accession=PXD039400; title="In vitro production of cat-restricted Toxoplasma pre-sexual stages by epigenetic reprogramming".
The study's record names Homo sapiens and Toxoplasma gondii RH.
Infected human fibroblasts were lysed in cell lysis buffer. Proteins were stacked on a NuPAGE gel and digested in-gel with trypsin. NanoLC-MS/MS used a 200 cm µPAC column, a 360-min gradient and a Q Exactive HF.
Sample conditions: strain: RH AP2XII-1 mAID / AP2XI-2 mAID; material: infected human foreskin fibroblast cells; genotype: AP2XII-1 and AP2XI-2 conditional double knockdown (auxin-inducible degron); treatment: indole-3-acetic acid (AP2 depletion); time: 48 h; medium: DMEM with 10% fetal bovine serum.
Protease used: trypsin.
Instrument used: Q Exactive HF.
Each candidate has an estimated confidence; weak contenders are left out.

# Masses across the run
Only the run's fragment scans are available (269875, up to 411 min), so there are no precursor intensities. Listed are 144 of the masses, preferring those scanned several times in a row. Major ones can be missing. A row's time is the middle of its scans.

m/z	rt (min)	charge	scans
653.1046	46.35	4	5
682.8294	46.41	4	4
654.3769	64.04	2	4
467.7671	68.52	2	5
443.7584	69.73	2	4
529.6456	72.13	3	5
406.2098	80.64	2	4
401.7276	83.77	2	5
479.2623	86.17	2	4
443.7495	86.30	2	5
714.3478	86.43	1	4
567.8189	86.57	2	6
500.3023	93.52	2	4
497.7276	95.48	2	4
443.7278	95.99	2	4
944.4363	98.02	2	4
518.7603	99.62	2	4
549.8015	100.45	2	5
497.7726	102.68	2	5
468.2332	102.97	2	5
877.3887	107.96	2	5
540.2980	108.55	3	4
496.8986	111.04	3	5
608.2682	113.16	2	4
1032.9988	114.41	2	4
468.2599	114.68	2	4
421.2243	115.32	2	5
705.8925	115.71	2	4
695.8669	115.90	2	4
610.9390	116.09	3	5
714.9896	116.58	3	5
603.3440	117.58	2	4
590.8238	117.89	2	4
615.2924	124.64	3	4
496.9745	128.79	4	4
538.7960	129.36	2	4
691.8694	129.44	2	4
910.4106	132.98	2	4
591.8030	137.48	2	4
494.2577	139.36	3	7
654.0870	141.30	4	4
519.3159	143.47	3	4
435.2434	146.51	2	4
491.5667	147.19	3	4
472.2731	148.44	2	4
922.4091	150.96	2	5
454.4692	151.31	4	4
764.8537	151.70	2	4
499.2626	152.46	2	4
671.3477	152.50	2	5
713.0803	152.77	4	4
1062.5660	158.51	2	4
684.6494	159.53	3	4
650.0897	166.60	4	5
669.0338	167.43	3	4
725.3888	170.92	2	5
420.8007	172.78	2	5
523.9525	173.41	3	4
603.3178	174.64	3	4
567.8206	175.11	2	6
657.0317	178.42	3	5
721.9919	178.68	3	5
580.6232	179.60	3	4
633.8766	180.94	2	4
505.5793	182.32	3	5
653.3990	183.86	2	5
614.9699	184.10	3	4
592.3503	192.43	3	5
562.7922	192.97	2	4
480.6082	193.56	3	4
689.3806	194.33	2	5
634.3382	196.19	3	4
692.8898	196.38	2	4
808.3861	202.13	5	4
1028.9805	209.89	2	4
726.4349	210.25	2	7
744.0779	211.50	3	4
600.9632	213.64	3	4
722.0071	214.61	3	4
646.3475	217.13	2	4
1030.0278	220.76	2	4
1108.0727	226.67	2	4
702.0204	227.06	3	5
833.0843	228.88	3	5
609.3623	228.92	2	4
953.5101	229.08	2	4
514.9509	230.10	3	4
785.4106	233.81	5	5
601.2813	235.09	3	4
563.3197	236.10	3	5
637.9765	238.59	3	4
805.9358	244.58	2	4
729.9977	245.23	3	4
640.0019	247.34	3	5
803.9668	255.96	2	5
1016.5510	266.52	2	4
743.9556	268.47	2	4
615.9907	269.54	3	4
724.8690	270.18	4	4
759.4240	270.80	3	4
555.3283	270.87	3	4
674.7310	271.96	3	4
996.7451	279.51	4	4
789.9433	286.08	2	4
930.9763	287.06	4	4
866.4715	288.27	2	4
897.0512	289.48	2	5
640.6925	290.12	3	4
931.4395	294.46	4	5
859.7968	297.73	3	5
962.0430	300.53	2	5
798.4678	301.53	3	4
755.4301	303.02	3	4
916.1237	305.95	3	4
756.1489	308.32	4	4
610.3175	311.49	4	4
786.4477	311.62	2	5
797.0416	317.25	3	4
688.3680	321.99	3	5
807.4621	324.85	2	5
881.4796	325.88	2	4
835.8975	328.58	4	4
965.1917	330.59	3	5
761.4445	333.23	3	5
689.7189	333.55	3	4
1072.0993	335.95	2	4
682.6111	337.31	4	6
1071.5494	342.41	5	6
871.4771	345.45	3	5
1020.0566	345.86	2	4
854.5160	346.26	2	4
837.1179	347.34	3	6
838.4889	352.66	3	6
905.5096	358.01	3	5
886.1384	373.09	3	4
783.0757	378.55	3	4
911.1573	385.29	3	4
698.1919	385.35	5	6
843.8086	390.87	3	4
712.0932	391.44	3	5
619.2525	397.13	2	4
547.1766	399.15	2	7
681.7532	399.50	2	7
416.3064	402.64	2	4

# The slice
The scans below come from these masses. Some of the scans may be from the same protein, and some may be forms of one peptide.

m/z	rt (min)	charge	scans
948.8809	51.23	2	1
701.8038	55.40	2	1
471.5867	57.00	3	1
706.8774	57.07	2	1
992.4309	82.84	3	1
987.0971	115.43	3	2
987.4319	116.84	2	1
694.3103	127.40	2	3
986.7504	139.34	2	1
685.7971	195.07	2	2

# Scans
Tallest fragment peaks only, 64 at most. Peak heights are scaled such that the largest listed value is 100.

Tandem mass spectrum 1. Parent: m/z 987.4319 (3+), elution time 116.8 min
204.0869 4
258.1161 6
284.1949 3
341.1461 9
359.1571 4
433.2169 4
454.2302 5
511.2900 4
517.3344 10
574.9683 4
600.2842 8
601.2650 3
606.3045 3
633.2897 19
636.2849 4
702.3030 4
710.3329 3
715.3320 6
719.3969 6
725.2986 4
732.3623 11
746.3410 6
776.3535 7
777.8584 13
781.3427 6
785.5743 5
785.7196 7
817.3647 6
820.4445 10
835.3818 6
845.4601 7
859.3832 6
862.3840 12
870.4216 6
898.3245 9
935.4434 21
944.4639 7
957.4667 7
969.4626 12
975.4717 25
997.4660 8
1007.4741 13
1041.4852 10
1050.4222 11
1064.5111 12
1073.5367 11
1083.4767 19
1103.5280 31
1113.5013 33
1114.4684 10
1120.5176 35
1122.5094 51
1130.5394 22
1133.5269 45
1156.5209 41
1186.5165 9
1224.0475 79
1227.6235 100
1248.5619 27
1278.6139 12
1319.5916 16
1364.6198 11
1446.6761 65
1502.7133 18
Proposed peptide: unidentified

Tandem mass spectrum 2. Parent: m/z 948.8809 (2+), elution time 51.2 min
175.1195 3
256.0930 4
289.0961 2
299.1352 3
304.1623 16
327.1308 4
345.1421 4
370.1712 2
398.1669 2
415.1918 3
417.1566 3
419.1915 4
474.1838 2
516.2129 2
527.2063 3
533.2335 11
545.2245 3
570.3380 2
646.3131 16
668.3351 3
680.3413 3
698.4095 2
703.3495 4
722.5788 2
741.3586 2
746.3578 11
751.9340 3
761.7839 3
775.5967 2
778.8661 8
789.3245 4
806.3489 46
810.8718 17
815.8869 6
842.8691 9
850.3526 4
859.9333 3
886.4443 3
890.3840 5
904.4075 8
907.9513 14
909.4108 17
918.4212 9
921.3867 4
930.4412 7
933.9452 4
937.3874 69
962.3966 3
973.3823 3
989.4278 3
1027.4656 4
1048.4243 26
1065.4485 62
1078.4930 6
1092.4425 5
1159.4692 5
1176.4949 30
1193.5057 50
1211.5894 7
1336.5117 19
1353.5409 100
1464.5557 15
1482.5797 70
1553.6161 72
Proposed peptide: ANSAAEC(cam)QQMC(cam)LNDER 90%
Protein: Microneme protein MIC17A (TGVEG_200250, V4Z8E3, Toxoplasma gondii)
Fragment ions: 175.12 -> y1, 256.09 -> b3-17, 289.10 -> C(cam)Q internal, 304.16 -> y2, 327.13 -> b4-17, 398.17 -> b5-17, 415.19 -> b5, 417.16 -> C(cam)QQ internal, 419.19 -> y3, 527.21 -> b6-17, 533.23 -> y4, 646.31 -> y5, 789.32 -> y6-17, 806.35 -> y6, 937.39 -> y7, 1048.42 -> y8-17, 1065.45 -> y8, 1193.51 -> y9, 1336.51 -> y10-17, 1353.54 -> y10, 1482.58 -> y11, 1553.62 -> y12

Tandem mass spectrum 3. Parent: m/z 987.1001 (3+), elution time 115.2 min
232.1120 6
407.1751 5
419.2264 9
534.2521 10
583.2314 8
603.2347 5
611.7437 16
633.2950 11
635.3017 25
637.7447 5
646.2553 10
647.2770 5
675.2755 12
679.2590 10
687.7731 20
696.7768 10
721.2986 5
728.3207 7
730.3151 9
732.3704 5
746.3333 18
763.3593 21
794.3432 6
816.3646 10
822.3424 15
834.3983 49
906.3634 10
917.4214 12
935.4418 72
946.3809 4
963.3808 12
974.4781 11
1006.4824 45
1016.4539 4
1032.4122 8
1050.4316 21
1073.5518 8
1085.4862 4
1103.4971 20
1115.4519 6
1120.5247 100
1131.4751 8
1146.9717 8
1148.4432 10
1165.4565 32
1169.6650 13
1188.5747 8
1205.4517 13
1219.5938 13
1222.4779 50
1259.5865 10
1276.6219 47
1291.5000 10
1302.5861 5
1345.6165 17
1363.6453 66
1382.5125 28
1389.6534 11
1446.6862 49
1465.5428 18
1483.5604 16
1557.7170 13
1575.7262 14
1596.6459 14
Proposed peptide: C(cam)VFMHFNNDGC(cam)TLSGVNATAQTDANSK 99%
Protein: Microneme protein MIC17A (TGVEG_200250, V4Z8E3, Toxoplasma gondii)
Fragment ions: 232.11 -> a2, 407.18 -> b3, 419.23 -> y4, 534.25 -> y5, 583.23 -> b9(2+), 603.23 -> b10-17(2+), 611.74 -> b10(2+), 635.30 -> y6, 647.28 -> a5, 675.28 -> b5, 746.33 -> y7-17, 763.36 -> y7, 822.34 -> b6, 834.40 -> y8, 935.44 -> y9, 1006.48 -> y10, 1032.41 -> b8-18, 1050.43 -> b8, 1103.50 -> y11-17, 1120.52 -> y11, 1165.46 -> b9, 1205.45 -> b10-17, 1219.59 -> y12, 1222.48 -> b10, 1259.59 -> y13-17, 1276.62 -> y13, 1363.65 -> y14, 1382.51 -> b11, 1465.54 -> b12-18, 1483.56 -> b12, 1596.65 -> b13

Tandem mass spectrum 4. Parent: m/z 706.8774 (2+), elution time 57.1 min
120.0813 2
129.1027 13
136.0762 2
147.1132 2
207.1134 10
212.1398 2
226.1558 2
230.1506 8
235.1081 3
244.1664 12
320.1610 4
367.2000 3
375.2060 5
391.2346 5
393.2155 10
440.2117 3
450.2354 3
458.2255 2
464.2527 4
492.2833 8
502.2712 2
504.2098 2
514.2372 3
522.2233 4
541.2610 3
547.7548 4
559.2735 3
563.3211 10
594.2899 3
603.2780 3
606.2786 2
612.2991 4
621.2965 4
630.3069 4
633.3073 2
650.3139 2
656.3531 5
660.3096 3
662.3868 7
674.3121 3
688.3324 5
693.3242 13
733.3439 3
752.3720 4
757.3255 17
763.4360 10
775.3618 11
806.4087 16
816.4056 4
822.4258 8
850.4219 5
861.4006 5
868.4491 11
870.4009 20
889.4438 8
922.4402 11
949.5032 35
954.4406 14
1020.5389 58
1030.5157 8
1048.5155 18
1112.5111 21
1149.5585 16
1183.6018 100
Proposed peptide: TKYAGETVATFPK 99%
Protein: Microneme protein MIC17A (TGVEG_200250, V4Z8E3, Toxoplasma gondii)
Fragment ions: 120.08 -> imm F, 129.10 -> y1-18, 136.08 -> imm Y, 147.11 -> y1, 212.14 -> b2-18, 226.16 -> y2-18, 230.15 -> b2, 244.17 -> y2, 320.16 -> ATF internal, 375.21 -> b3-18, 391.23 -> y3, 393.22 -> b3, 464.25 -> b4, 492.28 -> y4, 563.32 -> y5, 650.31 -> b6, 656.35 -> y12(2+), 662.39 -> y6, 763.44 -> y7, 949.50 -> y9, 1020.54 -> y10, 1183.60 -> y11
Another precursor seems to contribute: SFGTM(ox)INEM(ox)GYK (2+), giving 235.11 -> b2, 367.20 -> y3, 514.24 -> y4, 757.33 -> y6, 870.40 -> y7

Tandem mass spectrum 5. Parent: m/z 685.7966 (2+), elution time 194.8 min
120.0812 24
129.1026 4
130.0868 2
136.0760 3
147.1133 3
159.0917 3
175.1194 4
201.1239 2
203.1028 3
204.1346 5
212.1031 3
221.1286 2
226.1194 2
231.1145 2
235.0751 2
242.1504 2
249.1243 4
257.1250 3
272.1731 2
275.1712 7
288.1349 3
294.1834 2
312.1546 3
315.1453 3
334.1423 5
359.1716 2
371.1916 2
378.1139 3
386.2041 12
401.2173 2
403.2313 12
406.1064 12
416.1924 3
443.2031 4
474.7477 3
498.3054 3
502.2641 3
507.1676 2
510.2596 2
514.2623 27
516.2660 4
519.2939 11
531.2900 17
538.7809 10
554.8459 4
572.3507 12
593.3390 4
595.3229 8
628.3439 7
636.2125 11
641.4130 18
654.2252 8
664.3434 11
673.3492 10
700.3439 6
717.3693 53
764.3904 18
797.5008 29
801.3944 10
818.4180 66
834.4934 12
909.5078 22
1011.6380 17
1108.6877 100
Proposed peptide: C(pyrocam)DFFTWQQAGK 70%
Protein: Microneme protein MIC17A (TGVEG_200250, V4Z8E3, Toxoplasma gondii), if the peptide is right
Fragment ions: 120.08 -> imm F, 129.10 -> y1-18, 130.09 -> y1-17, 147.11 -> y1, 159.09 -> imm W, 204.13 -> y2, 221.13 -> FT-28 internal, 231.11 -> FT-18 internal, 249.12 -> FT internal, 257.13 -> QQ internal, 275.17 -> y3, 288.13 -> TW internal, 315.15 -> WQ internal, 378.11 -> a3, 386.20 -> y4-17, 403.23 -> y4, 406.11 -> b3, 416.19 -> TWQ internal, 443.20 -> WQQ internal, 514.26 -> y5-17, 531.29 -> y5, 636.21 -> b5-18, 654.23 -> b5, 700.34 -> y6-17, 717.37 -> y6, 801.39 -> y7-17, 818.42 -> y7

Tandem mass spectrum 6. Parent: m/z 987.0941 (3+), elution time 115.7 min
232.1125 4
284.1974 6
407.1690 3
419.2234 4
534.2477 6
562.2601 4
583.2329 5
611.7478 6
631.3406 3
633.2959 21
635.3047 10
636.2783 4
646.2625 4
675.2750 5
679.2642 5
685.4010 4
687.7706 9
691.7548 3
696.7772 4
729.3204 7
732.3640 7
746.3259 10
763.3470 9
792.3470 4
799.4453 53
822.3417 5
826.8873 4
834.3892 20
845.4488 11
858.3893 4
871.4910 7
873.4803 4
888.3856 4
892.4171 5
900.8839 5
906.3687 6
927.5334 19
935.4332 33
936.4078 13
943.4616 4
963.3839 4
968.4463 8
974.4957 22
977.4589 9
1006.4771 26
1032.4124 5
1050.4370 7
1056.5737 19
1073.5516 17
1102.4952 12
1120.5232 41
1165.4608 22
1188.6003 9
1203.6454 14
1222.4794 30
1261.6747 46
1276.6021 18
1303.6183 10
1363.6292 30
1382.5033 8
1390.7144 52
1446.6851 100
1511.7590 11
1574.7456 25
Same precursor as scan 3. Shared peaks include scan 3's y6, y7, y8, y9, y10, y11, y13 and y14.
Proposed peptide: C(cam)VFMHFNNDGC(cam)TLSGVNATAQTDANSK 90%
Protein: Microneme protein MIC17A (TGVEG_200250, V4Z8E3, Toxoplasma gondii)
Fragment ions: 232.11 -> a2, 407.17 -> b3, 419.22 -> y4, 534.25 -> y5, 583.23 -> b9(2+), 611.75 -> b10(2+), 635.30 -> y6, 675.28 -> b5, 691.75 -> b11(2+), 746.33 -> y7-17, 763.35 -> y7, 822.34 -> b6, 834.39 -> y8, 935.43 -> y9, 1006.48 -> y10, 1032.41 -> b8-18, 1050.44 -> b8, 1102.50 -> y11-18, 1120.52 -> y11, 1165.46 -> b9, 1222.48 -> b10, 1276.60 -> y13, 1363.63 -> y14, 1382.50 -> b11

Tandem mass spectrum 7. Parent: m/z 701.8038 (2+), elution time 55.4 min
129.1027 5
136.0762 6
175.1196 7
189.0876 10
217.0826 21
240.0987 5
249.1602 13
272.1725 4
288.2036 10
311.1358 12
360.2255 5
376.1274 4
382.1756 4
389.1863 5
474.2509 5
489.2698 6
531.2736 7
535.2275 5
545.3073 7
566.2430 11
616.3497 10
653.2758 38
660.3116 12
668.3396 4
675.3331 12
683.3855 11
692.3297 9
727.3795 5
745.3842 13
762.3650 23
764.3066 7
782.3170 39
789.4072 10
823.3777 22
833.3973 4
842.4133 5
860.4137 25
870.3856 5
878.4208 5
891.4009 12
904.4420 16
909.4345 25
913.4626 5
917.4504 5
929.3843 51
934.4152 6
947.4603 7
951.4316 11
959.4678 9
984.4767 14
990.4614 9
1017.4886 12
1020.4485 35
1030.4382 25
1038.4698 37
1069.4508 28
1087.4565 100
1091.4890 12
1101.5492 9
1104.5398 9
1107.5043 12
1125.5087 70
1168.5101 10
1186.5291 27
Proposed peptide: SEVGTFESC(cam)QMK 99%
Protein: Microneme protein MIC17A (TGVEG_200250, V4Z8E3, Toxoplasma gondii)
Fragment ions: 129.10 -> y1-18, 189.09 -> a2, 217.08 -> b2, 376.13 -> SC(cam)Q internal, 389.19 -> y3-17, 535.23 -> y9-18(2+), 566.24 -> y4, 653.28 -> y5, 764.31 -> y6-18, 782.32 -> y6, 929.38 -> y7, 1030.44 -> y8, 1069.45 -> y9-18, 1087.46 -> y9, 1168.51 -> y10-18, 1186.53 -> y10

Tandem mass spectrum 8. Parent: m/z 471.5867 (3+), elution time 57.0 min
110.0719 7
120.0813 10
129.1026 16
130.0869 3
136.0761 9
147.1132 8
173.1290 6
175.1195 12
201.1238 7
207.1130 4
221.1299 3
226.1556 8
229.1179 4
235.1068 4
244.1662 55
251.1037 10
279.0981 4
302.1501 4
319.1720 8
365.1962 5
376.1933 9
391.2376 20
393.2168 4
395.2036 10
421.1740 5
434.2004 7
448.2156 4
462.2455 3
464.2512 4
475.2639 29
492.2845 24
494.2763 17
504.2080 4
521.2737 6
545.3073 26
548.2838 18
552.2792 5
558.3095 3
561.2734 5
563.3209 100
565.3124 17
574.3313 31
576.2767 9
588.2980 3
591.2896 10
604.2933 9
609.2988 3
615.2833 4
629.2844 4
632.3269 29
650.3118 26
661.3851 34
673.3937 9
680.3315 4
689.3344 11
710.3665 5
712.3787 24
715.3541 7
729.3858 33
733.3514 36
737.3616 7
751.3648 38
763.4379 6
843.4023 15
The same neutral mass as scan 4, at another charge and at about the same time. Shared peaks include that scan's b4, b6, y1, y2, y3, y4, y5 and y7.
Proposed peptide: TKYAGETVATFPK 99%
Protein: Microneme protein MIC17A (TGVEG_200250, V4Z8E3, Toxoplasma gondii)
Fragment ions: 120.08 -> imm F, 129.10 -> y1-18, 130.09 -> y1-17, 136.08 -> imm Y, 147.11 -> y1, 173.13 -> TV-28 internal, 201.12 -> TV internal, 207.11 -> YA-28 internal, 226.16 -> y2-18, 235.11 -> YA internal, 244.17 -> y2, 391.24 -> y3, 393.22 -> b3, 395.20 -> y11(3+), 421.17 -> YAGE internal, 464.25 -> b4, 492.28 -> y4, 521.27 -> b5, 545.31 -> y5-18, 563.32 -> y5, 650.31 -> b6, 733.35 -> b7-18, 751.36 -> b7, 763.44 -> y7

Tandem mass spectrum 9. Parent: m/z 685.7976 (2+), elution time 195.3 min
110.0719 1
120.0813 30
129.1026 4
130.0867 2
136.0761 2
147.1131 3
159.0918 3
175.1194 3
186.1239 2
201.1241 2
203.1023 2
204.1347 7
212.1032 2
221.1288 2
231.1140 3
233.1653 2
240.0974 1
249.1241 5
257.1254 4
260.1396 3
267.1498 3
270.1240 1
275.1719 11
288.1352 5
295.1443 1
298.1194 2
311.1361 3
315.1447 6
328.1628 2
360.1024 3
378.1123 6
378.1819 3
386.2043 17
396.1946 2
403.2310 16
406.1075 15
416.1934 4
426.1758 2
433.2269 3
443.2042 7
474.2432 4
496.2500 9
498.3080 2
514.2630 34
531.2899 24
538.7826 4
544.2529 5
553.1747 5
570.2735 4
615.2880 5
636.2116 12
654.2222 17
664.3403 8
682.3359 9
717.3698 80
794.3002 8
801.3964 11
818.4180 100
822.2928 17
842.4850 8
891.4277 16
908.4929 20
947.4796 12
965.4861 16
Proposed peptide: C(pyrocam)DFFTWQQAGK 70%
Protein: Microneme protein MIC17A (TGVEG_200250, V4Z8E3, Toxoplasma gondii), if the peptide is right
Fragment ions: 120.08 -> imm F, 129.10 -> y1-18, 130.09 -> y1-17, 147.11 -> y1, 159.09 -> imm W, 186.12 -> y2-18, 204.13 -> y2, 221.13 -> FT-28 internal, 231.11 -> FT-18 internal, 249.12 -> FT internal, 257.13 -> QQ internal, 260.14 -> TW-28 internal, 267.15 -> FF-28 internal, 270.12 -> TW-18 internal, 275.17 -> y3, 288.14 -> TW internal, 295.14 -> FF internal, 315.14 -> WQ internal, 328.16 -> QQA internal, 378.11 -> a3, 378.18 -> FFT-18 internal, 386.20 -> y4-17, 396.19 -> FFT internal, 403.23 -> y4, 406.11 -> b3, 416.19 -> TWQ internal, 443.20 -> WQQ internal, 474.24 -> y8-18(2+), 514.26 -> y5-17, 531.29 -> y5, 544.25 -> TWQQ internal, 553.17 -> b4, 636.21 -> b5-18, 654.22 -> b5, 717.37 -> y6, 801.40 -> y7-17, 818.42 -> y7, 822.29 -> b6-18, 947.48 -> y8-18, 965.49 -> y8

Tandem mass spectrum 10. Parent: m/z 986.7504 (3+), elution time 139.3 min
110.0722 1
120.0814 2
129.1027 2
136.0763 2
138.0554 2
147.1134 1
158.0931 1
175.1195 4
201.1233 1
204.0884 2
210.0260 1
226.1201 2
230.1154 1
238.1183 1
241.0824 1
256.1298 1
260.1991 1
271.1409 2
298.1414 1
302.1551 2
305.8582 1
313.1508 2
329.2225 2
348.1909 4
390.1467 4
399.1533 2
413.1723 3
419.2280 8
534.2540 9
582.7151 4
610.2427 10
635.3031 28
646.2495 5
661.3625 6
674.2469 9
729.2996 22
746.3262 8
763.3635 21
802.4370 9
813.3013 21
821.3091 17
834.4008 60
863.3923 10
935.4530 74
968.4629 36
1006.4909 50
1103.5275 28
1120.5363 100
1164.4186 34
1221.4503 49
Against scan 6, this peptide measures about 1.03 Da lighter. The peaks in common include that scan's y4, y5, y6, y7, y8, y9, y10 and y11. Shifted by that mass, divided by the ion's charge: that scan's b5 to 674.25, b6 to 821.31, b9 to 1164.42, b9(2+) to 582.72, b10 to 1221.45.
Proposed peptide: C(pyrocam)VFM(ox)HFNNDGC(cam)TLSGVNATAQTDANSK 70%
Protein: Microneme protein MIC17A (TGVEG_200250, V4Z8E3, Toxoplasma gondii), if the peptide is right
Fragment ions: 110.07 -> imm H, 120.08 -> imm F, 129.10 -> y1-18, 147.11 -> y1, 201.12 -> LS internal, 230.12 -> QT internal, 271.14 -> GVN internal, 348.19 -> y3, 390.15 -> b3, 419.23 -> y4, 534.25 -> y5, 582.72 -> b9(2+), 635.30 -> y6, 646.25 -> a5, 674.25 -> b5, 746.33 -> y7-17, 763.36 -> y7, 821.31 -> b6, 834.40 -> y8, 935.45 -> y9, 1006.49 -> y10, 1120.54 -> y11, 1164.42 -> b9, 1221.45 -> b10

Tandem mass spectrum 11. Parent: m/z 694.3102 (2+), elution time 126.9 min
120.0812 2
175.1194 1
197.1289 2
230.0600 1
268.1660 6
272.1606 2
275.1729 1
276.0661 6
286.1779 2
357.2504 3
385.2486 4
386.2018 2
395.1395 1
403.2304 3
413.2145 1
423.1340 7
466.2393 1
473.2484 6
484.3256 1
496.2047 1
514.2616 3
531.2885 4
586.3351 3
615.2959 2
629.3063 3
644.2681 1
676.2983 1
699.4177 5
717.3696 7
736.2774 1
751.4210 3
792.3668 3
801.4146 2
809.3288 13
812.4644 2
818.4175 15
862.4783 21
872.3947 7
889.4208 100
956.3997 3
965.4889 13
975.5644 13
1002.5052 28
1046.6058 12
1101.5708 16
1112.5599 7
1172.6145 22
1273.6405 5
Proposed peptide: C(cam)DFFTWQQAGK 99%
Protein: Microneme protein MIC17A (TGVEG_200250, V4Z8E3, Toxoplasma gondii)
Fragment ions: 120.08 -> imm F, 275.17 -> y3, 276.07 -> b2, 386.20 -> y4-17, 395.14 -> a3, 403.23 -> y4, 423.13 -> b3, 514.26 -> y5-17, 531.29 -> y5, 717.37 -> y6, 818.42 -> y7, 965.49 -> y8, 1112.56 -> y9
Another precursor seems to contribute: ITAVIPYYGYAR (2+), giving 175.12 -> y1, 286.18 -> b3, 385.25 -> b4, 466.24 -> y4, 629.31 -> y5, 792.37 -> y6, 889.42 -> y7, 1002.51 -> y8, 1101.57 -> y9, 1172.61 -> y10

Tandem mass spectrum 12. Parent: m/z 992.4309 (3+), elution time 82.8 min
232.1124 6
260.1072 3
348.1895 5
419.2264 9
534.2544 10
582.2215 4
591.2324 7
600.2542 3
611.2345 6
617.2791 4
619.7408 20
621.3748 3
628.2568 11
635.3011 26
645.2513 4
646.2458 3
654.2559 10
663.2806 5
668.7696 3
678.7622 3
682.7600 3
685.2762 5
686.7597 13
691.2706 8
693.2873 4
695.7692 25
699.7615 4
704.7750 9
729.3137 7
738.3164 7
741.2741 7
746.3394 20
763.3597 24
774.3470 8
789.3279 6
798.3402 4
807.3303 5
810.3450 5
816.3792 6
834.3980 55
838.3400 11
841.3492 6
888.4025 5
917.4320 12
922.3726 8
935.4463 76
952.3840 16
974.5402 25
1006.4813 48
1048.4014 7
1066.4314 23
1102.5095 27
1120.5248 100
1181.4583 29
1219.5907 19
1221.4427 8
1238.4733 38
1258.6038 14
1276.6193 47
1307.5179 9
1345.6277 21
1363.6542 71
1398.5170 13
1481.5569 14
Compared with scan 3, the neutral mass is about 15.99 Da heavier. The peaks in common include scan 3's y7, y8, y9, y10, y11, y12, y13 and y14. Shifted by that mass, divided by the ion's charge: that scan's b5 to 691.27, b6 to 838.34, b8 to 1066.43, b9 to 1181.46, b9(2+) to 591.23.
Proposed peptide: C(cam)VFM(ox)HFNNDGC(cam)TLSGVNATAQTDANSK 99%
Protein: Microneme protein MIC17A (TGVEG_200250, V4Z8E3, Toxoplasma gondii)
Fragment ions: 232.11 -> a2, 260.11 -> b2, 348.19 -> y3, 419.23 -> y4, 534.25 -> y5, 582.22 -> b9-18(2+), 591.23 -> b9(2+), 611.23 -> b10-17(2+), 619.74 -> b10(2+), 635.30 -> y6, 663.28 -> a5, 691.27 -> b5, 699.76 -> b11(2+), 741.27 -> b12-18(2+), 746.34 -> y7-17, 763.36 -> y7, 774.35 -> b6-64, 810.35 -> a6, 816.38 -> y8-18, 834.40 -> y8, 838.34 -> b6, 917.43 -> y9-18, 935.45 -> y9, 952.38 -> b7, 1006.48 -> y10, 1066.43 -> b8, 1102.51 -> y11-18, 1120.52 -> y11, 1181.46 -> b9, 1219.59 -> y12, 1221.44 -> b10-17, 1238.47 -> b10, 1258.60 -> y13-18, 1276.62 -> y13, 1345.63 -> y14-18, 1363.65 -> y14, 1398.52 -> b11, 1481.56 -> b12-18

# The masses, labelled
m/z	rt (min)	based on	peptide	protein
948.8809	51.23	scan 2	ANSAAEC(cam)QQMC(cam)LNDER	Microneme protein MIC17A (V4Z8E3)
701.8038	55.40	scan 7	SEVGTFESC(cam)QMK	Microneme protein MIC17A (V4Z8E3)
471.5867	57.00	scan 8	TKYAGETVATFPK	Microneme protein MIC17A (V4Z8E3)
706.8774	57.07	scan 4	TKYAGETVATFPK	Microneme protein MIC17A (V4Z8E3)
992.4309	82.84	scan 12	C(cam)VFM(ox)HFNNDGC(cam)TLSGVNATAQTDANSK	Microneme protein MIC17A (V4Z8E3)
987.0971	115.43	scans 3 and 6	C(cam)VFMHFNNDGC(cam)TLSGVNATAQTDANSK	Microneme protein MIC17A (V4Z8E3)
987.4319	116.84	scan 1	unknown	-
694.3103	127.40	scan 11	C(cam)DFFTWQQAGK	Microneme protein MIC17A (V4Z8E3)
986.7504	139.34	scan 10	C(pyrocam)VFM(ox)HFNNDGC(cam)TLSGVNATAQTDANSK (uncertain)	Microneme protein MIC17A (V4Z8E3), if the peptide is right
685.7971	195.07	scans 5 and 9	C(pyrocam)DFFTWQQAGK (uncertain)	Microneme protein MIC17A (V4Z8E3), if the peptide is right

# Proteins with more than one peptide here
- Scans 2, 3, 4, 6, 7, 8, 11 and 12: 5 peptides of Microneme protein MIC17A (TGVEG_200250, V4Z8E3, Toxoplasma gondii). These scans cover residues 224-250, 288-312 and 319-345 of its 351 residues. Scans 5, 9 and 10 may belong here too.